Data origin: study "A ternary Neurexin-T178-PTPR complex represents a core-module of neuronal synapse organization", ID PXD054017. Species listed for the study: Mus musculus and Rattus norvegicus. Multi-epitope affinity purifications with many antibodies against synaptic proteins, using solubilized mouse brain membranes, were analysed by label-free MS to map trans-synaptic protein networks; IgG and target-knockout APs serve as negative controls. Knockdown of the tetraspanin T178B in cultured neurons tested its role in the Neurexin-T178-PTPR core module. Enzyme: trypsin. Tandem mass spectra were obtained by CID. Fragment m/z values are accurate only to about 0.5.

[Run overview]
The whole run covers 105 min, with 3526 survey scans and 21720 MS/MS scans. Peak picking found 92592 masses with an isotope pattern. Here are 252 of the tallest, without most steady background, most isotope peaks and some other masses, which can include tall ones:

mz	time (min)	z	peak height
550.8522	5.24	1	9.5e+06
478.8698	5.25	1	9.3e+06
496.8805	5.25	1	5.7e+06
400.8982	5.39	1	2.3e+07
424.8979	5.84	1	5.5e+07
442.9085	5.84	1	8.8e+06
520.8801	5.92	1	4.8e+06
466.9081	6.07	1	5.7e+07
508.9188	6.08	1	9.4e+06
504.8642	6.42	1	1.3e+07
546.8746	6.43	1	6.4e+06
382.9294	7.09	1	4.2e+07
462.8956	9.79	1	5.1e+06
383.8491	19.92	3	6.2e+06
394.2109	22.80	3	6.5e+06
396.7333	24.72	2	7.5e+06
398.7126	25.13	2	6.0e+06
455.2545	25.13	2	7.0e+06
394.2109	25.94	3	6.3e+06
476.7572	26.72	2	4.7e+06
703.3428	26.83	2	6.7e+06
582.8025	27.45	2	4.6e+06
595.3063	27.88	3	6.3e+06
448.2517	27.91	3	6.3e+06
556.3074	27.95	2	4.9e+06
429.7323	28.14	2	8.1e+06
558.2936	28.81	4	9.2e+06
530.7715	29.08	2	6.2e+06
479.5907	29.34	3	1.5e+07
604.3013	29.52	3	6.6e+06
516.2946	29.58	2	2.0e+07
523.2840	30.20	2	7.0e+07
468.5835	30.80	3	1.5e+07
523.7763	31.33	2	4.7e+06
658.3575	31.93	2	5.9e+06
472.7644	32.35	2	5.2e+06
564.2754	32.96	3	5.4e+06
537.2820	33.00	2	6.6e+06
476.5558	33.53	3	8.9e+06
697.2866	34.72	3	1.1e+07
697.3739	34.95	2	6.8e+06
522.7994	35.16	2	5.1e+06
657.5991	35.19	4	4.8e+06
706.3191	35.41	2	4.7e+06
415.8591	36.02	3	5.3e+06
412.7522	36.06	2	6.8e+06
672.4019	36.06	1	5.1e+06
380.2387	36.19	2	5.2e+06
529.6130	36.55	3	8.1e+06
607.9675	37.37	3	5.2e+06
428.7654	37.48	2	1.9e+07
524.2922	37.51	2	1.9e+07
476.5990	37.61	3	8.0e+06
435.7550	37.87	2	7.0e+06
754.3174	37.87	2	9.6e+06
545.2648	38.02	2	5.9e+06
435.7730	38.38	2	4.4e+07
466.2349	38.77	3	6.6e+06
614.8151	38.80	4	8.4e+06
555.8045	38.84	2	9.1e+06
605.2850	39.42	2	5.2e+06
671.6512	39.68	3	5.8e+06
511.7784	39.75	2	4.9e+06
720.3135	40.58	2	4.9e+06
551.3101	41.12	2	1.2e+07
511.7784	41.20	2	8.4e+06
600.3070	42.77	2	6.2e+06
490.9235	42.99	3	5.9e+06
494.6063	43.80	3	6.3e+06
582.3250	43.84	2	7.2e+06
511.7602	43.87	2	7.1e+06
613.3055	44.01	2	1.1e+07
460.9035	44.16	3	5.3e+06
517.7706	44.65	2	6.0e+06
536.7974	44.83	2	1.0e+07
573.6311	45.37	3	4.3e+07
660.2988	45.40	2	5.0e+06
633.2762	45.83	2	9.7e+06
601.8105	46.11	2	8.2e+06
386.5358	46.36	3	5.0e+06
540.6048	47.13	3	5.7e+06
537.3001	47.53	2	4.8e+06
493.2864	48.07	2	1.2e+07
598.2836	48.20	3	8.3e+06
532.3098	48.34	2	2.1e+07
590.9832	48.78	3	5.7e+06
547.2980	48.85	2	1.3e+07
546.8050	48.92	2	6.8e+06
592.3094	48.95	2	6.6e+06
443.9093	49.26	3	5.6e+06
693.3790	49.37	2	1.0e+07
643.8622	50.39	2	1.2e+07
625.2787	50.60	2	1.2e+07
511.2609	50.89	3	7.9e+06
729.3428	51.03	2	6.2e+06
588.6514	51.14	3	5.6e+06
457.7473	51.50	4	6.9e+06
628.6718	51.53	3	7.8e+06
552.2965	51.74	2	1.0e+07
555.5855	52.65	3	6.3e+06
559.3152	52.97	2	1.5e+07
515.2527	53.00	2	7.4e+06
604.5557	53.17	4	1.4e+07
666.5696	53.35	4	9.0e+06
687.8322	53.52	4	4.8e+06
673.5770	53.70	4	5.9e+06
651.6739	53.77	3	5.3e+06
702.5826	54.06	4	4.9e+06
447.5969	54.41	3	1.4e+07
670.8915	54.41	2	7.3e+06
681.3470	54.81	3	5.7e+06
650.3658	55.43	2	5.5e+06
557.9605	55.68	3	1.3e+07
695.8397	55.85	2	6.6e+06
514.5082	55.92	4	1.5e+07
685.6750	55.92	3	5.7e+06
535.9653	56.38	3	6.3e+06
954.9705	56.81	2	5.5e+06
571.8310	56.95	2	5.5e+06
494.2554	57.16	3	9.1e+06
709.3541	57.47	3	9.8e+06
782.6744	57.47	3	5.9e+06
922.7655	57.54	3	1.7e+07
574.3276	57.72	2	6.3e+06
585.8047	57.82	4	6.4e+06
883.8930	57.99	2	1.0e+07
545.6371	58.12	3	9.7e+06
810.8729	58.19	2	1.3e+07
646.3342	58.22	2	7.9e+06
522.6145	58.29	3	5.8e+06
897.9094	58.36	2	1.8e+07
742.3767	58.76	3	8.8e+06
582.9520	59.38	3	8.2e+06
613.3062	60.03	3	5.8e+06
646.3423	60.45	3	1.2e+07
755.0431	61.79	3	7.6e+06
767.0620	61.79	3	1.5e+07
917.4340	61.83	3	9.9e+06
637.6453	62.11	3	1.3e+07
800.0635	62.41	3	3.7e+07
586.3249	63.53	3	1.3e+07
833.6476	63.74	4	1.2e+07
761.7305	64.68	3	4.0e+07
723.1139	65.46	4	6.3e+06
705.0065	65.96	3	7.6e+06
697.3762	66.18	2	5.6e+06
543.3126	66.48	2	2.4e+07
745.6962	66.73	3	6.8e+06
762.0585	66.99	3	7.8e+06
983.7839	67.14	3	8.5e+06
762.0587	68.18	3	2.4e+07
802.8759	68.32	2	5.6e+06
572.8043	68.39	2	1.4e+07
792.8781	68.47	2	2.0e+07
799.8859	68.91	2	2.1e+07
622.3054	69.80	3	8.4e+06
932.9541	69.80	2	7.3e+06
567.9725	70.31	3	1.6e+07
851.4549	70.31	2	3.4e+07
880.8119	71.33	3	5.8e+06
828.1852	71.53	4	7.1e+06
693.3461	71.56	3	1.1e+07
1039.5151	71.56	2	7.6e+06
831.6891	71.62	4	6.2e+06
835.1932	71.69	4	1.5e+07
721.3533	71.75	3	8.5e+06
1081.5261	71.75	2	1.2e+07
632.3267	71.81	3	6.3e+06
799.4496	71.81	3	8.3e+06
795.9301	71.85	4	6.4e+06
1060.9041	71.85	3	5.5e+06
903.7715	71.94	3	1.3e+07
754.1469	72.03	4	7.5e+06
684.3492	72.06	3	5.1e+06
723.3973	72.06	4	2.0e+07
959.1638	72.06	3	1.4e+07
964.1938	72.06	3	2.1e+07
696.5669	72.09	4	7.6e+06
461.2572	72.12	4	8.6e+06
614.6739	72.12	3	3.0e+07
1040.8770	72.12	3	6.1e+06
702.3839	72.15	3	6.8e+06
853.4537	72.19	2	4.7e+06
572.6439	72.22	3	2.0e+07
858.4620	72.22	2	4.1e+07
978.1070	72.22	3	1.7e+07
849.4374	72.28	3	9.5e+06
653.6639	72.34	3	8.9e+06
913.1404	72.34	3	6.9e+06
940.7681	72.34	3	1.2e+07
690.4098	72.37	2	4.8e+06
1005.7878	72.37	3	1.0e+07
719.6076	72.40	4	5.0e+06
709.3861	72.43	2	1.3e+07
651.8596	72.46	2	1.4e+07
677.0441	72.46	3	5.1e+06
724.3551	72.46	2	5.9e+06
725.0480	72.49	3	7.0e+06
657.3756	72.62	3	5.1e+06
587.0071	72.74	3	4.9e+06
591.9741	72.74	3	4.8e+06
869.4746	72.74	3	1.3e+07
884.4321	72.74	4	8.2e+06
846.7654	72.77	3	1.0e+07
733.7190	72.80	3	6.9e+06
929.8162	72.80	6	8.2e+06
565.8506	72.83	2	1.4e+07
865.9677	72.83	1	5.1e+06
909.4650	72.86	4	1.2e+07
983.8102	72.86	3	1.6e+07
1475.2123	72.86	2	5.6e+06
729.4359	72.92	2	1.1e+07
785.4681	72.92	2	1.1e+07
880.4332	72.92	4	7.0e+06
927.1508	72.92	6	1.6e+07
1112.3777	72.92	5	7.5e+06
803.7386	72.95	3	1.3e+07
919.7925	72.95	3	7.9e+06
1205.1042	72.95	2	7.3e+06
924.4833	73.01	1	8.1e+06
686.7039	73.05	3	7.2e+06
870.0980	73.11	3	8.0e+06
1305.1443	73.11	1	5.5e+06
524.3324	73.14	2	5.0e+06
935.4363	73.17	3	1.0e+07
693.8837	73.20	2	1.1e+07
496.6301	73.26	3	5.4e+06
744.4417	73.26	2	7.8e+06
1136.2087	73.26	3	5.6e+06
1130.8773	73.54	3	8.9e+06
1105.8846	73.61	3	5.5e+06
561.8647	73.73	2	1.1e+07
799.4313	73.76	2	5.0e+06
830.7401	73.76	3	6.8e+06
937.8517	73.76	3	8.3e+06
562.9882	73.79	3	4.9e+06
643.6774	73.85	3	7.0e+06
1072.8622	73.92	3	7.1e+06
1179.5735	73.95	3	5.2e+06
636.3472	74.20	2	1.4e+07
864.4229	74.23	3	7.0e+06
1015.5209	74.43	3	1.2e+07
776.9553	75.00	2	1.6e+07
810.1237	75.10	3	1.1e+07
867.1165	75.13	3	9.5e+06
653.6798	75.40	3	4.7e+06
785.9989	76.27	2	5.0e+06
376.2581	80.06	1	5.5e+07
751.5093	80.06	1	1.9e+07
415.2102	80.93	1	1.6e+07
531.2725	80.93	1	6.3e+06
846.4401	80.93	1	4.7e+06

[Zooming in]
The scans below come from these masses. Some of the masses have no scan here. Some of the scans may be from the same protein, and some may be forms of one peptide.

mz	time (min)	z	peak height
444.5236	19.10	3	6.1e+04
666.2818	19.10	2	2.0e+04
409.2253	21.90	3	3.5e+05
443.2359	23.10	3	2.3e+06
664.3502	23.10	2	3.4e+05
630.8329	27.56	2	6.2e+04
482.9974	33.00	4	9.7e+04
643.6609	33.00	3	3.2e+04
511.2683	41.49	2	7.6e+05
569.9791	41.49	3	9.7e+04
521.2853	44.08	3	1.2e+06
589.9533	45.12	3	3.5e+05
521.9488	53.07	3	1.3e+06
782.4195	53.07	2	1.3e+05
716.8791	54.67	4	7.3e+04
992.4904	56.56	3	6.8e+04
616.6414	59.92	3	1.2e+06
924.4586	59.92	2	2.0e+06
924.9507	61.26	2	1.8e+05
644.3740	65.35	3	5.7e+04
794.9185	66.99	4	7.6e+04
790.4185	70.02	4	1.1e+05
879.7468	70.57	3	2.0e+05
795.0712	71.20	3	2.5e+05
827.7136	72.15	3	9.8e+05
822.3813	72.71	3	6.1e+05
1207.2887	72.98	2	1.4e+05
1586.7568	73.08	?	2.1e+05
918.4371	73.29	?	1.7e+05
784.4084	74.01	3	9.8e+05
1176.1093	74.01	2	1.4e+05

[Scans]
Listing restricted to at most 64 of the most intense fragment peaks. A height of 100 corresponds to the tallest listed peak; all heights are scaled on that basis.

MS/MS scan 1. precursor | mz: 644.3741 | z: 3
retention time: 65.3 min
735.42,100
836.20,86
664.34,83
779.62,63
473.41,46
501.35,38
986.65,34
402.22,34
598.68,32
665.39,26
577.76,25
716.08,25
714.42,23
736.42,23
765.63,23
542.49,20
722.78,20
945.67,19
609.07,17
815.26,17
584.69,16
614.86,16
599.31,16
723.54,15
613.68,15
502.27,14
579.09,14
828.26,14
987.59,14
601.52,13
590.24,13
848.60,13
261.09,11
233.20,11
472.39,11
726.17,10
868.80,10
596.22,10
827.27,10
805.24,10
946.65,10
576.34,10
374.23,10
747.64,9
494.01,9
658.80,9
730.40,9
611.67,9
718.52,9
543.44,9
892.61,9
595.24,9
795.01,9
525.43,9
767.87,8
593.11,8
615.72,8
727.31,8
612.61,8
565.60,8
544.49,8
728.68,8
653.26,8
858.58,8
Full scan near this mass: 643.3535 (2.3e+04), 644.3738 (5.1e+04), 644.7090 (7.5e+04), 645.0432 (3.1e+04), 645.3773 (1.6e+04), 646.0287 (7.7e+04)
What each peak is: y_3 = 402.22, y_4 = 501.35, y_5 = 664.34, y_6 = 735.42, y_7 = 848.60, y_8++ = 473.41, y_10++ = 601.52, y_11++ = 658.80, y_13++ = 779.62, y_14++ = 836.20, y_15++ = 892.61, b_2 = 261.09, b_3 = 374.23, b_6 = 730.40, b_7 = 858.58, b_8 = 986.65, b_8++ = 494.01, b_9++ = 542.49, b_10++ = 598.68, b_12++ = 716.08, b_13++ = 765.63, b_14++ = 815.26, a_2 = 233.20, y_4 isotope = 502.27, y_5 isotope = 665.39, y_6 isotope = 736.42, b_8 isotope = 987.59
ID: FLILQDKQPLAYVVQR
Estimated probability: 99%
From: Frmpd3 (Frmpd3, A0A3G0YW97)

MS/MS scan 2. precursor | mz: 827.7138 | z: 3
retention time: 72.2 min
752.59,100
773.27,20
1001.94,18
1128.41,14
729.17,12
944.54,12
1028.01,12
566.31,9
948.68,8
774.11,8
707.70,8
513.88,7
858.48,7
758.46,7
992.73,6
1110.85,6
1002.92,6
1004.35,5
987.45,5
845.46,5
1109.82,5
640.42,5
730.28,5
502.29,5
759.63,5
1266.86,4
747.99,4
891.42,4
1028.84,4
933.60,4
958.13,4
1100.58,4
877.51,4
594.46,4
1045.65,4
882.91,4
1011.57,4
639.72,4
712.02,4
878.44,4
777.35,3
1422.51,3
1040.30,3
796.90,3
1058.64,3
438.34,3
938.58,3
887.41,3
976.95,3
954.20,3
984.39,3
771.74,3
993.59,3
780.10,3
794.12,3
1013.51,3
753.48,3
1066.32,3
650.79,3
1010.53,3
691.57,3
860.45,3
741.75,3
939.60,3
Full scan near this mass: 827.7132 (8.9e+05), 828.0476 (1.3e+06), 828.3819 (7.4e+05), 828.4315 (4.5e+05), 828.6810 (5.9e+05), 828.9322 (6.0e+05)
What each peak is: y_4 = 566.31, y_5 = 729.17, y_6 = 858.48, y_7 = 987.45, y_8 = 1100.58, y_5 isotope = 730.28
ID: LYSLSVDNFNEVLEEYPM(ox)M(ox)R
Estimated probability: 90%
From: Potassium/sodium hyperpolarization-activated cyclic nucleotide-gated channel 1 (Hcn1, O88704) (or a close relative)

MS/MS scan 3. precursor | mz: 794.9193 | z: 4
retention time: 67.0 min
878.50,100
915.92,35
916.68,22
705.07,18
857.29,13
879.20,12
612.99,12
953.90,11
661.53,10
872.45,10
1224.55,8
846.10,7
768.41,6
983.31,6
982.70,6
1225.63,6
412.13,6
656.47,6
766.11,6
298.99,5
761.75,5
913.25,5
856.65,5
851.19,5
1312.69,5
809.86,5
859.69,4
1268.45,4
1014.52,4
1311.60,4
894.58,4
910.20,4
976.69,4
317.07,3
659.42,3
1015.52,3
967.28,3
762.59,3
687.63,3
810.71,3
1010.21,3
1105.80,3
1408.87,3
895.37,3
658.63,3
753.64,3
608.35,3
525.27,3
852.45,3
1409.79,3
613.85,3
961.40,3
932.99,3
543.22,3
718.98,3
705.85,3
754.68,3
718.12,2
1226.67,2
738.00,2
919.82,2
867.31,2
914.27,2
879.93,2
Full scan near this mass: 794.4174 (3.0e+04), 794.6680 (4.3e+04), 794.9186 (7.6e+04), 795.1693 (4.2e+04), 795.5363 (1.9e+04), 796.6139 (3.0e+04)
What each peak is: y_6 = 608.35, y_7 = 768.41, y_9 = 1014.52, y_11 = 1224.55, y_11++ = 612.99, y_12 = 1311.60, y_17++ = 913.25, y_20++ = 1105.80, y_23++ = 1268.45, y_24+++ = 878.50, y_25+++ = 915.92, b_5 = 543.22, b_24++ = 1312.69, b_5-H2O = 525.27, y_26+++ or b_26+++ = 953.90, y_9 isotope = 1015.52, y_11 isotope = 1225.63
ID: DNSILPPLDKEKGETLLSPLVM(ox)C(cam)GPHGLK via the M+2 peak
Estimated probability: 98%
From: Tight junction protein 1 (Tjp1, P39447)

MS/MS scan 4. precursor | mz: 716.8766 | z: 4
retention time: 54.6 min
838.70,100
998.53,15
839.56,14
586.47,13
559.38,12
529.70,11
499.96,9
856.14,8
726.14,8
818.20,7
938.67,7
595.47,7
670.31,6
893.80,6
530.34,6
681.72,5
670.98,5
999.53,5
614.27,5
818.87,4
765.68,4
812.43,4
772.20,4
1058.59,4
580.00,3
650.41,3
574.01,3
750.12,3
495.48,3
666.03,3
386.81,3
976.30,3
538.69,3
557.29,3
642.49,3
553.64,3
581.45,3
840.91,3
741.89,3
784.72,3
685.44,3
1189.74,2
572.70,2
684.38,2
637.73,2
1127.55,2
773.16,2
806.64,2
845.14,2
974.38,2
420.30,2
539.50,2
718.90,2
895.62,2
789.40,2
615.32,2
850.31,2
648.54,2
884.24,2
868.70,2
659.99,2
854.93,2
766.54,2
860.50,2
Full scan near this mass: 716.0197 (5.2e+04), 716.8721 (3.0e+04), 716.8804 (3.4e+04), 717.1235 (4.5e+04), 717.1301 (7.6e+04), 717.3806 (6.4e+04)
What each peak is: y_5 = 557.29, y_8 = 772.20, y_10 = 998.53, y_16++ = 818.87, y_25+++ = 856.14, b_11 = 1127.55, b_25-H2O+++ = 838.70, y_10++ or b_5 = 499.96, y_8 isotope = 773.16, y_10 isotope = 999.53
ID: SVIISAALKEDTHSLTSLPESAGHSASR
Estimated probability: 99%
From: Centrosomal protein of 97 kDa (Cep97, Q9CZ62)

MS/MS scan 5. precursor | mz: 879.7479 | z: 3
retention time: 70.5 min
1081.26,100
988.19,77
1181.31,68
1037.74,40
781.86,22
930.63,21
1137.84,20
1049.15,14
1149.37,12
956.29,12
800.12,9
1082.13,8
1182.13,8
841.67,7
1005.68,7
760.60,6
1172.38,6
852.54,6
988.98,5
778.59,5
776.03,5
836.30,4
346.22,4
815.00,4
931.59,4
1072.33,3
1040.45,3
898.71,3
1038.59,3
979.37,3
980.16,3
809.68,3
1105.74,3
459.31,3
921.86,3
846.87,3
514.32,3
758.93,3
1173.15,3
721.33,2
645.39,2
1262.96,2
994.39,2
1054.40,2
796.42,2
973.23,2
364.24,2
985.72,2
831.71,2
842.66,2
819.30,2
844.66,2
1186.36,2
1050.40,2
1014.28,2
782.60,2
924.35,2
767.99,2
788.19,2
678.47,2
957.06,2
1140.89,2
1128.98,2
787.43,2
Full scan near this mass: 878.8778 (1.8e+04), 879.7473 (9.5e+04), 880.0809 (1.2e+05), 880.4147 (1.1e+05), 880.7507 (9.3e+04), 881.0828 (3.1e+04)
What each peak is: y_12++ = 800.12, y_14++ = 930.63, y_15++ = 988.19, y_16++ = 1037.74, y_17++ = 1081.26, y_18++ = 1137.84, y_19++ = 1181.31, b_3 = 364.24, b_7 = 778.59, y_19-H2O+++ = 781.86, b_3-H2O = 346.22, b_4-H2O = 459.31, b_6-H2O = 645.39
ID: LYSLSVDNFNEVLEEYPM(ox)M(ox)RR
Estimated probability: 99%
From: Potassium/sodium hyperpolarization-activated cyclic nucleotide-gated channel 1 (Hcn1, O88704) (or a close relative)

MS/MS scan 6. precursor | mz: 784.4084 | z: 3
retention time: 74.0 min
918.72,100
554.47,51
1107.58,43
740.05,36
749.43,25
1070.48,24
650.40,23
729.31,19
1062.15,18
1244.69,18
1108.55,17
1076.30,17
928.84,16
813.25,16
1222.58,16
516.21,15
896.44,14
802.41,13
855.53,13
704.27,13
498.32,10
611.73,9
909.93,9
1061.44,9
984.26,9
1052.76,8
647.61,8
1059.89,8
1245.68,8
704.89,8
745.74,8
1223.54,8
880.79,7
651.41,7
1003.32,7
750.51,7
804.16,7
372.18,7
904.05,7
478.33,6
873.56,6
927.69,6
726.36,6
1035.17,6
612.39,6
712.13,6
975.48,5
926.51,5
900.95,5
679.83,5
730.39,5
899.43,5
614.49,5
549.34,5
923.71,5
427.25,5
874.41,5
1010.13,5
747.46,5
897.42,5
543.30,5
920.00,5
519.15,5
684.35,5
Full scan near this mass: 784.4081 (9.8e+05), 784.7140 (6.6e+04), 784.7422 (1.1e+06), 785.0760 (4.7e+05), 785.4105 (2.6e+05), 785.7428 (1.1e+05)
What each peak is: y_4 = 478.33, y_5 = 549.34, y_6 = 650.40, y_7 = 749.43, y_8 = 896.44, y_10 = 1107.58, y_10++ = 554.47, y_11 = 1222.58, y_11++ = 611.73, y_12++ = 647.61, y_13++ = 704.27, y_14++ = 740.05, y_15++ = 813.25, y_17++ = 918.72, y_18++ = 984.26, y_20++ = 1070.48, b_5 = 516.21, b_7 = 726.36, b_8 = 873.56, b_12 = 1244.69, b_20++ = 1059.89, b_5-H2O = 498.32, b_8-H2O = 855.53, b_9-H2O = 926.51, y_17-NH3++ or y_17-H2O++ = 909.93, y_6 isotope = 651.41, y_7 isotope = 750.51, y_8 isotope = 897.42, y_10 isotope = 1108.55, y_11 isotope = 1223.54, b_12 isotope = 1245.68
ID: LVATMPLFANADPNFVTAMLSK
Estimated probability: 99%
From: Potassium/sodium hyperpolarization-activated cyclic nucleotide-gated channel 1 (Hcn1, O88704)

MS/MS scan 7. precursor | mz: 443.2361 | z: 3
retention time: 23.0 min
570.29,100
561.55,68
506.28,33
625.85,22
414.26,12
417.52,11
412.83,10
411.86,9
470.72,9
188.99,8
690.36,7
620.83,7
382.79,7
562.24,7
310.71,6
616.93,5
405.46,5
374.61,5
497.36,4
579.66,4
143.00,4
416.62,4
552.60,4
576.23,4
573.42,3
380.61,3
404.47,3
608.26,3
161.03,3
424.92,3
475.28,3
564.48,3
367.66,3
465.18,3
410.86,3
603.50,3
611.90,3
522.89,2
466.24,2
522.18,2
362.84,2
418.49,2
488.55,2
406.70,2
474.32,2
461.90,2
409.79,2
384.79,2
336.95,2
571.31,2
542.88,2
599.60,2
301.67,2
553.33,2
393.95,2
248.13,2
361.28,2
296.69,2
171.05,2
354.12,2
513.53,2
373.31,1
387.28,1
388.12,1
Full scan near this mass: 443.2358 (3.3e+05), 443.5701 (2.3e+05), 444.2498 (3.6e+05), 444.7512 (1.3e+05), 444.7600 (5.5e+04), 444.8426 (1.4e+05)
What each peak is: y_5 = 576.23, y_6 = 690.36, y_8++ = 470.72, y_9++ = 506.28, y_10++ = 570.29, y_11++ = 620.83, b_2 = 188.99, a_2 = 161.03, y_7++ or y_11+++ = 414.26
ID: STQALHNTNLTK
Estimated probability: 99%
From: Potassium/sodium hyperpolarization-activated cyclic nucleotide-gated channel 1 (Hcn1, O88704)

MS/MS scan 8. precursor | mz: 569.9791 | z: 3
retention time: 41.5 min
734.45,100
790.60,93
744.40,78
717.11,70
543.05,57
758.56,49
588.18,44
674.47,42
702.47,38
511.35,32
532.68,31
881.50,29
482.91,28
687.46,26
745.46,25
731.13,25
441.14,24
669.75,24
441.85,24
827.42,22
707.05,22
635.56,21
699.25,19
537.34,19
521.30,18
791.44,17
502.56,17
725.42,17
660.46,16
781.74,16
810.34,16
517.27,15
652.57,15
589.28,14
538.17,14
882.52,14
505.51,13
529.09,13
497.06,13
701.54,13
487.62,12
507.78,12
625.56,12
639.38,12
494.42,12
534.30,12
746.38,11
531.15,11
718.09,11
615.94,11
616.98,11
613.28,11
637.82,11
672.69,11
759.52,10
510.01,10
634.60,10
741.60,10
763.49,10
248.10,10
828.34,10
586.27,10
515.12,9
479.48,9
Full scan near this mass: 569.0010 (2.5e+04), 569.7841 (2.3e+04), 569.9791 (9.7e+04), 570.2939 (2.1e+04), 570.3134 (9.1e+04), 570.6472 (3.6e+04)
What each peak is: y_2 = 248.10, y_5 = 517.27, y_6 = 588.18, y_7 = 687.46, y_8 = 744.40, y_9 = 881.50, y_9++ = 441.14, y_10++ = 505.51, y_12++ = 635.56, y_13++ = 717.11, y_14++ = 790.60, b_4 = 586.27, b_5 = 699.25, b_6 = 827.42, b_7++ = 482.91, b_8++ = 511.35, b_12++ = 674.47, b_13++ = 731.13, b_6-NH3 = 810.34, y_6 isotope = 589.28, y_8 isotope = 745.46, b_6 isotope = 828.34, y_9 isotope = 882.52
ID: KM(ox)YFIQHGVAGVITK
Estimated probability: 99%
From: Potassium/sodium hyperpolarization-activated cyclic nucleotide-gated channel 1 (Hcn1, O88704)

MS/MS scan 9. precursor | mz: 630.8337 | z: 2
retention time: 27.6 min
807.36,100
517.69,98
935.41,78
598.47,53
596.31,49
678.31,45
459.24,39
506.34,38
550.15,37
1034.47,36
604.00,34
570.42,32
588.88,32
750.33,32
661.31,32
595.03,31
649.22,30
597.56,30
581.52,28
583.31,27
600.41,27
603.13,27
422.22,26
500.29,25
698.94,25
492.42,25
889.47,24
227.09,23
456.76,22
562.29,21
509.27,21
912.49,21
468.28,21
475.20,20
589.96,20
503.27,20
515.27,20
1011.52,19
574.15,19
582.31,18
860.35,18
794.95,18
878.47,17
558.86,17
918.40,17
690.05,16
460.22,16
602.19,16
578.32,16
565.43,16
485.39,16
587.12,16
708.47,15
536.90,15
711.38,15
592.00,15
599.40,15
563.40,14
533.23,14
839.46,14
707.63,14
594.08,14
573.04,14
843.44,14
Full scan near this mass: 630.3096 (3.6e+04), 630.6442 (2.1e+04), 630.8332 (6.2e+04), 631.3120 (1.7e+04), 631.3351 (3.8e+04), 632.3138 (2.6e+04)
What each peak is: y_3 = 422.22, y_4 = 550.15, y_5 = 678.31, y_6 = 807.36, y_7 = 935.41, y_7++ = 468.28, y_8 = 1034.47, y_8++ = 517.69, b_2 = 227.09, b_5 = 583.31, b_6 = 711.38, b_7 = 839.46, y_4-NH3 = 533.23, y_7-NH3 = 918.40
ID: LLVQEQQM(ox)QK
Estimated probability: 99%
From: RAS protein activator like 2 (Rasal2, E9PW37)

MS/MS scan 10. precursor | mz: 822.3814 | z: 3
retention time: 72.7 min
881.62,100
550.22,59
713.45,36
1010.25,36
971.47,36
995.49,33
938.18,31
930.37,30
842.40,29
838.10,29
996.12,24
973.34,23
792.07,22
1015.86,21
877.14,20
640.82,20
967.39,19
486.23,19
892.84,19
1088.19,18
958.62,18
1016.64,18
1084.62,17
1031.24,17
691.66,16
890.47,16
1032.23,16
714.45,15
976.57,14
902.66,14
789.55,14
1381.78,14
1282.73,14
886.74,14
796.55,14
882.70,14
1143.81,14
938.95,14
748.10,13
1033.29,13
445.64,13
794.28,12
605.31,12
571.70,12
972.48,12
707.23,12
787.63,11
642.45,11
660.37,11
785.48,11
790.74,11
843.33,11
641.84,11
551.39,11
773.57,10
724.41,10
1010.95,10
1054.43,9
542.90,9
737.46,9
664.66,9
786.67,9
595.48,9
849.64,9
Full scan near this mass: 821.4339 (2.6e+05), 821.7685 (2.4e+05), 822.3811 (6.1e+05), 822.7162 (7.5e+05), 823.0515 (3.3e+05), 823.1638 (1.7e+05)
What each peak is: y_4 = 550.22, y_5 = 713.45, y_6 = 842.40, y_7 = 971.47, y_8 = 1084.62, y_8++ = 542.90, y_12++ = 787.63, b_11 = 1282.73, b_12 = 1381.78, b_12++ = 691.66, b_13++ = 748.10, b_15++ = 877.14, b_16++ = 958.62, y_4 isotope = 551.39, y_5 isotope = 714.45, y_6 isotope = 843.33, y_7 isotope = 972.48
ID: LYSLSVDNFNEVLEEYPM(ox)MR
Estimated probability: 45%
Lower-ranked matches: LYSLSVDNFNEVLEEYPMM(ox)R 45%
The doubt is over which residue is modified.
From: Potassium/sodium hyperpolarization-activated cyclic nucleotide-gated channel 1 (Hcn1, O88704) (or a close relative)

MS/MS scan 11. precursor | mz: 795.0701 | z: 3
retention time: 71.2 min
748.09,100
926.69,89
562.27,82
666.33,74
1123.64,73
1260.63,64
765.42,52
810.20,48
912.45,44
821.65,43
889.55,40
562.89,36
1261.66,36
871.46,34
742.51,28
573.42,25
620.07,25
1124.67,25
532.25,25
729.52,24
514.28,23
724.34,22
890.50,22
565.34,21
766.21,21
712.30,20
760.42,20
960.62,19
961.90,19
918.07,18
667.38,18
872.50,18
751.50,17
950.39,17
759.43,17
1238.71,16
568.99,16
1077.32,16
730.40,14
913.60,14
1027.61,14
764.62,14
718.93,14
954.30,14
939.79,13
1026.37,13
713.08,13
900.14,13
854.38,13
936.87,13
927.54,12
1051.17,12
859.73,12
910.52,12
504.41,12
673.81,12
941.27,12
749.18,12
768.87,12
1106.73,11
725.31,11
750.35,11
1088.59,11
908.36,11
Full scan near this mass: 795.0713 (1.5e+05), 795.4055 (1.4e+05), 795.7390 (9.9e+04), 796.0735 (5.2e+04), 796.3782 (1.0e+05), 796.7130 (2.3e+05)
What each peak is: y_5 = 565.34, y_6 = 666.33, y_7 = 765.42, y_8 = 912.45, y_10 = 1123.64, y_10++ = 562.27, y_11 = 1238.71, y_11++ = 620.07, y_13++ = 712.30, y_14++ = 748.09, y_15++ = 821.65, y_17++ = 926.69, b_5 = 532.25, b_7 = 742.51, b_8 = 889.55, b_9 = 960.62, b_11++ = 573.42, b_12 = 1260.63, b_15++ = 810.20, b_16++ = 859.73, b_5-H2O = 514.28, b_8-H2O = 871.46, y_6 isotope = 667.38, b_8-H2O isotope = 872.50, b_8 isotope = 890.50, y_8 isotope = 913.60, y_10 isotope = 1124.67, b_12 isotope = 1261.66
ID: LVATM(ox)PLFANADPNFVTAM(ox)LSK
Estimated probability: 99%
From: Potassium/sodium hyperpolarization-activated cyclic nucleotide-gated channel 1 (Hcn1, O88704)

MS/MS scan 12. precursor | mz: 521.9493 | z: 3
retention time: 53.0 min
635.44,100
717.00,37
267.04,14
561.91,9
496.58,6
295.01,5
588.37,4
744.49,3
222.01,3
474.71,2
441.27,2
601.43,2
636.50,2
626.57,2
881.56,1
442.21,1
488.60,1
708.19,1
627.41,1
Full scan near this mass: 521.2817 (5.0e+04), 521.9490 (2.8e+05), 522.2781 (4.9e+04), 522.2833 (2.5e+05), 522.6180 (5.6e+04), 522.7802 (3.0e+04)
Relative to scan 8, this peptide measures about 144.09 Da lighter. Recurring here: scan 8's y_6, y_8, y_9, y_9++, y_12++ and y_13++.
What each peak is: y_6 = 588.37, y_8 = 744.49, y_9 = 881.56, y_9++ = 441.27, y_11++ = 561.91, y_12++ = 635.44, y_13++ = 717.00, a_2 = 267.04
ID: MYFIQHGVAGVITK
Estimated probability: 90%
From: Potassium/sodium hyperpolarization-activated cyclic nucleotide-gated channel 1 (Hcn1, O88704)

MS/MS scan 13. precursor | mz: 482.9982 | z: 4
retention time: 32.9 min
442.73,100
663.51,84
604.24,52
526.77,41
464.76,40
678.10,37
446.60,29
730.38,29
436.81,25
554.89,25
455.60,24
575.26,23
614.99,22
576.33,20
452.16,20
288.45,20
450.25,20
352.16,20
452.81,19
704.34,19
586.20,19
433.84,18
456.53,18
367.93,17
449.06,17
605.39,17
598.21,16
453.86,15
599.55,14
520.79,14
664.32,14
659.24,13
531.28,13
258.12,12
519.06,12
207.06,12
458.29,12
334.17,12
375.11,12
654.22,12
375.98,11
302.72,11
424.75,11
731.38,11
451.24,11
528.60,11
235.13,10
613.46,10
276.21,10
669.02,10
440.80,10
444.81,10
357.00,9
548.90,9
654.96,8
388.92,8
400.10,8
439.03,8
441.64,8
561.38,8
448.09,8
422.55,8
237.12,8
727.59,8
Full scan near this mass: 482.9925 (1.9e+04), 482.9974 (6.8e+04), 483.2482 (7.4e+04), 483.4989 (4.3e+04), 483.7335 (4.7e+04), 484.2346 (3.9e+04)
What each peak is: y_2 = 276.21, y_3 = 375.11, y_5 = 575.26, y_6 = 704.34, y_11++ = 614.99, y_12++ = 663.51, y_12+++ = 442.73, y_14+++ = 526.77, b_2 = 237.12, b_3 = 352.16, b_5 = 604.24, b_5++ = 302.72, b_10++ = 548.90, b_11++ = 613.46, b_12++ = 678.10, b_13++ = 727.59, b_3-H2O = 334.17, b_5-H2O = 586.20, b_5 isotope = 605.39
ID: HVDDHPPKAVEEVTVEK
Estimated probability: 99%
From: Tight junction protein 1 (Tjp1, P39447)

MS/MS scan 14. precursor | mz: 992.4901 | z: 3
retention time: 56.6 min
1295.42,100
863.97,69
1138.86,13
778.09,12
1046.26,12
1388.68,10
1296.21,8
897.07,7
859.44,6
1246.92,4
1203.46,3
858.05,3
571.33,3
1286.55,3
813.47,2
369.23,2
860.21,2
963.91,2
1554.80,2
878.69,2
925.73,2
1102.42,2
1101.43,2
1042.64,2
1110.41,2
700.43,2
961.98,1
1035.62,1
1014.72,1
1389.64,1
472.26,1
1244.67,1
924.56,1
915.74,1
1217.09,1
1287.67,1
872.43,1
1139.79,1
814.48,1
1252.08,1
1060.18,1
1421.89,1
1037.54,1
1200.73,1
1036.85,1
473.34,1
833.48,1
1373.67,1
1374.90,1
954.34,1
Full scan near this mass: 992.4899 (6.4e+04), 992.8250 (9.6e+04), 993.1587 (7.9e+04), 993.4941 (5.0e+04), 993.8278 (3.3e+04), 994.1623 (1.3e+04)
What each peak is: y_7 = 813.47, y_14 = 1554.80, y_14++ = 778.09, y_15++ = 859.44, y_18++ = 1046.26, y_22++ = 1246.92, y_23++ = 1295.42, y_23+++ = 863.97, y_24+++ = 897.07, b_4-H2O = 369.23, y_20++ or b_21++ = 1138.86, y_7 isotope = 814.48
ID: TVSVPSEGQFPEYPQEGTTKLEVPAER
Estimated probability: 99%
From: RAS protein activator like 2 (Rasal2, E9PW37)

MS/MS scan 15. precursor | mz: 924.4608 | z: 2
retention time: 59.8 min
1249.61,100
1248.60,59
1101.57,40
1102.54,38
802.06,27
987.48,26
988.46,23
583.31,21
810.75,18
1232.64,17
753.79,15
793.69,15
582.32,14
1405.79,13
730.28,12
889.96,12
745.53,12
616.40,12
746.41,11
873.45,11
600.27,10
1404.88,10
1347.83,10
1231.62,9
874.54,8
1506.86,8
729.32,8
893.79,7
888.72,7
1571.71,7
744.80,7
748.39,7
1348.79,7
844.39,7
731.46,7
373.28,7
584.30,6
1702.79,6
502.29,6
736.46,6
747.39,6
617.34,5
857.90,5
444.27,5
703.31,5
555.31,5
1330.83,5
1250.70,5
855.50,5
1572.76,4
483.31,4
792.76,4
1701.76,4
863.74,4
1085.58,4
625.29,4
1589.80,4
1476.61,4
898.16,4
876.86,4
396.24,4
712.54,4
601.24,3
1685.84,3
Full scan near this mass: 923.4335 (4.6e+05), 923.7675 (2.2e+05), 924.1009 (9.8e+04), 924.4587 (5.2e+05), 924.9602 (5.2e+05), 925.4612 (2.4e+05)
What each peak is: y_3 = 373.28, y_4 = 502.29, y_5 = 616.40, y_6 = 745.53, y_7 = 873.45, y_8 = 987.48, y_9 = 1101.57, y_10 = 1248.60, y_11 = 1347.83, y_12 = 1404.88, y_13++ = 753.79, y_14++ = 810.75, b_4 = 444.27, b_6 = 600.27, b_11 = 1232.64, b_15 = 1701.76, y_7-H2O = 855.50, y_10-NH3 = 1231.62, y_11-NH3 = 1330.83, b_5-H2O = 483.31, b_6-H2O = 582.32, b_6-NH3 = 583.31, b_7-H2O = 729.32, b_7-NH3 = 730.28, b_8-NH3 = 844.39, b_10-H2O = 1085.58, b_14-NH3 = 1571.71, b_6-NH3 isotope = 584.30, b_6 isotope = 601.24, y_5 isotope = 617.34, b_7-NH3 isotope = 731.46, y_11 isotope = 1348.79, b_14-NH3 isotope = 1572.76
ID: DLNTGVFNNQENEILK
Estimated probability: 99%
From: Potassium/sodium hyperpolarization-activated cyclic nucleotide-gated channel 1 (Hcn1, O88704)

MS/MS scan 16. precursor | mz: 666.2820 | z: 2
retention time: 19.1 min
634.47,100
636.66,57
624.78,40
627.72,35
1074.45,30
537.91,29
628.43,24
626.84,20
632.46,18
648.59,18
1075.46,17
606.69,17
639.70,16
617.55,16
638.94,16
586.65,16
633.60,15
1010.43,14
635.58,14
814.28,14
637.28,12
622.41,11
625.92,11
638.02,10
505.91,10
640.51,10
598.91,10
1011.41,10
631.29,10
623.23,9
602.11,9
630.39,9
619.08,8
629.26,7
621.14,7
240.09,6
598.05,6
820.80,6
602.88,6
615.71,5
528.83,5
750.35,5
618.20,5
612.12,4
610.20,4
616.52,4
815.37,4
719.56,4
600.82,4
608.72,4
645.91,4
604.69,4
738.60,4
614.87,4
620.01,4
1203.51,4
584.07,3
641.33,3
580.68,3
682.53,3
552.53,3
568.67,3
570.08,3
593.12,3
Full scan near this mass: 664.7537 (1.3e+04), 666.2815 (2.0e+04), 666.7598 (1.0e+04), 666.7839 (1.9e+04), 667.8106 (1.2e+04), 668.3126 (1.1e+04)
What each peak is: y_4 = 598.05, y_6 = 814.28, y_8 = 1074.45, y_8++ = 537.91, y_9 = 1203.51, y_9++ = 602.11, b_8 = 1010.43, b_8++ = 505.91, b_2-H2O = 240.09, y_6 isotope = 815.37, b_8 isotope = 1011.41, y_8 isotope = 1075.46
ID: KEPYSEEM(ox)M(ox)R
Estimated probability: 90%
From: Tight junction protein 1 (Tjp1, P39447)

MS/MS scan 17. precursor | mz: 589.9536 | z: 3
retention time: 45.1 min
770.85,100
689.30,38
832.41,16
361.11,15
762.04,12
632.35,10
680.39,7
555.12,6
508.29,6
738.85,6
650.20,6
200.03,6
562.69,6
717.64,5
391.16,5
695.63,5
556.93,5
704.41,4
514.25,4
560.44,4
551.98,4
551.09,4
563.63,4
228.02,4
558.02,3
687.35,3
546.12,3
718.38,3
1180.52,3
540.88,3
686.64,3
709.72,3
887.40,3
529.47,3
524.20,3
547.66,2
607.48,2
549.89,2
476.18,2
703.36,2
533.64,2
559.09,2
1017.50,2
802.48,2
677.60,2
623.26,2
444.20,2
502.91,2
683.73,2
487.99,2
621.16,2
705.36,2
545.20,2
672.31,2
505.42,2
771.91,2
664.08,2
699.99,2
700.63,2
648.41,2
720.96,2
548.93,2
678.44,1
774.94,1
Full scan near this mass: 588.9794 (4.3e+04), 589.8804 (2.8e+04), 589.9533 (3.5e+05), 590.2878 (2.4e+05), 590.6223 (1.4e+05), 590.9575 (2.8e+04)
What each peak is: y_2 = 361.11, y_3 = 476.18, y_5 = 703.36, y_7 = 887.40, y_10++ = 632.35, y_11++ = 689.30, y_12++ = 770.85, b_2 = 228.02, b_3 = 391.16, b_12++ = 704.41, y_12-H2O++ = 762.04, a_2 = 200.03
ID: NLYNTM(ox)KPSNLDWR
Estimated probability: 99%
From: a variant or close relative of Protein shisa-7 (Shisa7, Q8C3Q5)

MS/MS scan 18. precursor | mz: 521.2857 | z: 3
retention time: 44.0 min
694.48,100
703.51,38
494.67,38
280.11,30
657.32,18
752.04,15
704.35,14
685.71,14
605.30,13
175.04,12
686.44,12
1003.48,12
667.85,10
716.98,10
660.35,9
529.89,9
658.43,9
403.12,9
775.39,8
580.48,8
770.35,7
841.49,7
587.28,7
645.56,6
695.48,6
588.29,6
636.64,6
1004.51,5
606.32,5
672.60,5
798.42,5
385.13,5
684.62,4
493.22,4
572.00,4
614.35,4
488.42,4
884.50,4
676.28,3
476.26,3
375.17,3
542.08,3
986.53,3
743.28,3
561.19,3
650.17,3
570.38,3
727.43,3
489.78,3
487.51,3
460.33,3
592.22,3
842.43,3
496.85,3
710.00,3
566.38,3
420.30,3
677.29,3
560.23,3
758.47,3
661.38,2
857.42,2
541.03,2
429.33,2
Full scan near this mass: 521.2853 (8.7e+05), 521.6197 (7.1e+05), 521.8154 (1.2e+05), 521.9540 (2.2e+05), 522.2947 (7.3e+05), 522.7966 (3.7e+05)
What each peak is: y_1 = 175.04, y_3 = 403.12, y_4++ = 280.11, y_9++ = 529.89, y_11++ = 667.85, y_12++ = 703.51, b_3 = 375.17, b_5 = 605.30, b_7 = 775.39, b_9 = 1003.48, b_10++ = 580.48, b_12++ = 694.48, y_5-NH3 = 657.32, b_5-H2O = 587.28, a_4 = 476.26, b_5 isotope = 606.32, y_5-NH3 isotope = 658.43, b_9 isotope = 1004.51
ID: RAFETVAIDRLDR
Estimated probability: 50%
Lower-ranked matches: RAFETVALDRLDR 50%
Mass alone cannot separate the I and L versions.
From: Potassium/sodium hyperpolarization-activated cyclic nucleotide-gated channel 1 (Hcn1, O88704) (or a close relative)

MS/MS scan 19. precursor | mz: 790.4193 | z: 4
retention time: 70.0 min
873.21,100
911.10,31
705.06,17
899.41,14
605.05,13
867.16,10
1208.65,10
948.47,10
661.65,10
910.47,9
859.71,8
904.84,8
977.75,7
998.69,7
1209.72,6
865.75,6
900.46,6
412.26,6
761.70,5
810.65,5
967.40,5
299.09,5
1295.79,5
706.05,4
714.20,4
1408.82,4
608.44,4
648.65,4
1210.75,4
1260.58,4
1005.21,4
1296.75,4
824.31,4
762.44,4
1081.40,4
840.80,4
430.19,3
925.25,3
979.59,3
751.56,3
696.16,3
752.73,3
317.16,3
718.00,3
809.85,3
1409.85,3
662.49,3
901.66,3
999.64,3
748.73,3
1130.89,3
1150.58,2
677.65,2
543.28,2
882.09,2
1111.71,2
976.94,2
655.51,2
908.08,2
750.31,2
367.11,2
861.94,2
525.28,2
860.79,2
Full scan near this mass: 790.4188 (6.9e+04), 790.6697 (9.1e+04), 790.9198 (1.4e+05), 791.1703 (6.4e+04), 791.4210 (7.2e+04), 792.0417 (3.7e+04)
What each peak is: y_6 = 608.44, y_8 = 899.41, y_9 = 998.69, y_10 = 1111.71, y_11 = 1208.65, y_11++ = 605.05, y_13 = 1408.82, y_14++ = 761.70, y_24+++ = 873.21, y_25+++ = 910.47, b_4 = 430.19, b_5 = 543.28, b_20++ = 1081.40, b_21++ = 1130.89, b_4-H2O = 412.26, b_5-H2O = 525.28, b_16-H2O++ or y_24-H2O+++ = 867.16, y_8 isotope = 900.46, y_9 isotope = 999.64, y_11 isotope = 1209.72, y_13 isotope = 1409.85
ID: DNSILPPLDKEKGETLLSPLVMC(cam)GPHGLK
Estimated probability: 99%
From: Tight junction protein 1 (Tjp1, P39447)

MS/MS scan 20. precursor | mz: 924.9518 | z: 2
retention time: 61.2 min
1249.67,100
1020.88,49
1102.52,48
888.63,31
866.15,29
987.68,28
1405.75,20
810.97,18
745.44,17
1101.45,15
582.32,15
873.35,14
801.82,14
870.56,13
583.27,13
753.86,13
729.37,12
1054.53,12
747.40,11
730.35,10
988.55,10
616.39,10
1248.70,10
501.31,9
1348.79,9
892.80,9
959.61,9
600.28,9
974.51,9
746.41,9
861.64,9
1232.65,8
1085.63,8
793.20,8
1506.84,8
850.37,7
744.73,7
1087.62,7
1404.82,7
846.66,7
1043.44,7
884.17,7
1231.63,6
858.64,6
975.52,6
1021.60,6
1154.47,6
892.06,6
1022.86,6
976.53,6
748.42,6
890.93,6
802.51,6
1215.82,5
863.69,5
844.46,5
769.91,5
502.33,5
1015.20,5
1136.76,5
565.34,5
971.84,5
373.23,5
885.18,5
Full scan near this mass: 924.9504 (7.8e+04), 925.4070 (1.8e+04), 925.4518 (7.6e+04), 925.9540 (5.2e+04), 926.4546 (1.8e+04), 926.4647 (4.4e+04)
Against scan 15, this peptide measures about 0.98 Da heavier. Shared peaks include scan 15's b_6, y_3, y_4, y_5, y_6, y_13++ and y_14++.
What each peak is: y_3 = 373.23, y_4 = 502.33, y_5 = 616.39, y_6 = 745.44, y_8 = 988.55, y_9 = 1102.52, y_10 = 1249.67, y_11 = 1348.79, y_12 = 1405.75, y_13 = 1506.84, y_13++ = 753.86, y_14++ = 810.97, b_5 = 501.31, b_6 = 600.28, b_7 = 747.40, y_9-NH3 = 1085.63, y_10-H2O = 1231.63, y_10-NH3 = 1232.65, b_6-H2O = 582.32, b_7-H2O = 729.37, b_8-NH3 = 844.46, b_10-NH3 = 1087.62, y_6 isotope = 746.41, b_7 isotope = 748.42
ID: DLNTGVFNN(deam)QENEILK
Estimated probability: 70%
Lower-ranked matches: DLNTGVFN(deam)NQENEILK 25%
The doubt is over which residue is modified.
From: Potassium/sodium hyperpolarization-activated cyclic nucleotide-gated channel 1 (Hcn1, O88704)

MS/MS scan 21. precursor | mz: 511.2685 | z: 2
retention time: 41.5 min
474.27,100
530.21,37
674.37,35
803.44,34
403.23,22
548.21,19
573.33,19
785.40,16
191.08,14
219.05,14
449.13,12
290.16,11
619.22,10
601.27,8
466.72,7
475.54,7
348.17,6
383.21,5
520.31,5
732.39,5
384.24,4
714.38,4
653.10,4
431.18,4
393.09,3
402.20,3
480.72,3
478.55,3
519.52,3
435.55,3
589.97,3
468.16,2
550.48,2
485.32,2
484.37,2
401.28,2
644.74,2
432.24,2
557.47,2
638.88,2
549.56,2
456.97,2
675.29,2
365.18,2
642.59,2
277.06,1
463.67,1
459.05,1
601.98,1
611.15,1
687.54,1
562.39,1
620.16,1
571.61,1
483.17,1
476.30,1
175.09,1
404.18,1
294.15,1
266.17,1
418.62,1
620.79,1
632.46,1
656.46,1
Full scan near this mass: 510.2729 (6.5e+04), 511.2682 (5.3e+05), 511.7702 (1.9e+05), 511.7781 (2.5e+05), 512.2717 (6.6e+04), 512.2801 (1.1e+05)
What each peak is: y_2 = 290.16, y_3 = 403.23, y_4 = 474.27, y_5 = 573.33, y_6 = 674.37, y_7 = 803.44, y_7++ = 402.20, b_2 = 219.05, b_3 = 348.17, b_4 = 449.13, b_5 = 548.21, b_6 = 619.22, b_7 = 732.39, y_7-H2O = 785.40, y_8-H2O++ = 466.72, b_4-H2O = 431.18, b_5-H2O = 530.21, b_6-H2O = 601.27, b_7-H2O = 714.38, a_2 = 191.08, a_5 = 520.31, y_3 isotope = 404.18, b_6 isotope = 620.16, y_6 isotope = 675.29
ID: AFETVAIDR
Estimated probability: 50%
Lower-ranked matches: AFETVALDR 50%
Mass alone cannot separate the I and L versions.
From: Potassium/sodium hyperpolarization-activated cyclic nucleotide-gated channel 1 (Hcn1, O88704) (or a close relative)

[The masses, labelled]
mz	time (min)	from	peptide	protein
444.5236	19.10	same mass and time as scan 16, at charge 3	KEPYSEEM(ox)M(ox)R	Tjp1
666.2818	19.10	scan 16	KEPYSEEM(ox)M(ox)R	Tjp1
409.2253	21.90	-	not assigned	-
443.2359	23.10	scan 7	STQALHNTNLTK	Hcn1
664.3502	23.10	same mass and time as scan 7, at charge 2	STQALHNTNLTK	Hcn1
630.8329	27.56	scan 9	LLVQEQQM(ox)QK	Rasal2
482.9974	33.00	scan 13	HVDDHPPKAVEEVTVEK	Tjp1
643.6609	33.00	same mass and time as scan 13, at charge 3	HVDDHPPKAVEEVTVEK	Tjp1
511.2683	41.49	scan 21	AFETVAIDR (I or L uncertain)	Hcn1 (or a close relative)
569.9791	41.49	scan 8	KM(ox)YFIQHGVAGVITK	Hcn1
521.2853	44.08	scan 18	RAFETVAIDRLDR (I or L uncertain)	Hcn1 (or a close relative)
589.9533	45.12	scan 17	NLYNTM(ox)KPSNLDWR	a variant or close relative of Shisa7
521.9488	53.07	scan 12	MYFIQHGVAGVITK	Hcn1
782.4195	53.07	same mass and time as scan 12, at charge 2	MYFIQHGVAGVITK	Hcn1
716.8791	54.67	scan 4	SVIISAALKEDTHSLTSLPESAGHSASR	Cep97
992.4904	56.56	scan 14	TVSVPSEGQFPEYPQEGTTKLEVPAER	Rasal2
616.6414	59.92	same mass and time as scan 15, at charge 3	DLNTGVFNNQENEILK	Hcn1
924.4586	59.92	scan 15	DLNTGVFNNQENEILK	Hcn1
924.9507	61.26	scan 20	DLNTGVFNN(deam)QENEILK (site uncertain)	Hcn1
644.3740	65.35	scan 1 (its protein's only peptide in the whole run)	FLILQDKQPLAYVVQR	Frmpd3 (rests on one peptide)
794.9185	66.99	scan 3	DNSILPPLDKEKGETLLSPLVM(ox)C(cam)GPHGLK via the M+2 peak	Tjp1
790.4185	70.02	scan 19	DNSILPPLDKEKGETLLSPLVMC(cam)GPHGLK	Tjp1
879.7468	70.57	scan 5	LYSLSVDNFNEVLEEYPM(ox)M(ox)RR	Hcn1 (or a close relative)
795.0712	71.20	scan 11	LVATM(ox)PLFANADPNFVTAM(ox)LSK	Hcn1
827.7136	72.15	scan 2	LYSLSVDNFNEVLEEYPM(ox)M(ox)R	Hcn1 (or a close relative)
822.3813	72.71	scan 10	LYSLSVDNFNEVLEEYPM(ox)MR (site uncertain)	Hcn1 (or a close relative)
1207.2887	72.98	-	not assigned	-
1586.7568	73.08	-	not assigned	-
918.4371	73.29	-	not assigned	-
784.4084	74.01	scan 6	LVATMPLFANADPNFVTAMLSK	Hcn1
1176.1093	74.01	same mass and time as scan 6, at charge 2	LVATMPLFANADPNFVTAMLSK	Hcn1

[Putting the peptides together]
- Scans 2, 5, 6, 7, 8, 10, 11, 12, 15, 18, 20 and 21: 9 peptides of Potassium/sodium hyperpolarization-activated cyclic nucleotide-gated channel 1 (Hcn1, O88704). These scans cover residues 458-479, 500-514, 550-582, 597-612 and 791-802 of its 910 residues. 4 of the peptides could also come from a close relative.
- Scans 3, 13, 16 and 19: 3 peptides of Tight junction protein 1 (Tjp1, P39447). These scans cover residues 358-374, 1005-1014 and 1675-1703 of its 1745 residues.
- Scans 9 and 14: 2 peptides of RAS protein activator like 2 (Rasal2, E9PW37). These scans cover residues 131-157 and 1161-1170 of its 1286 residues.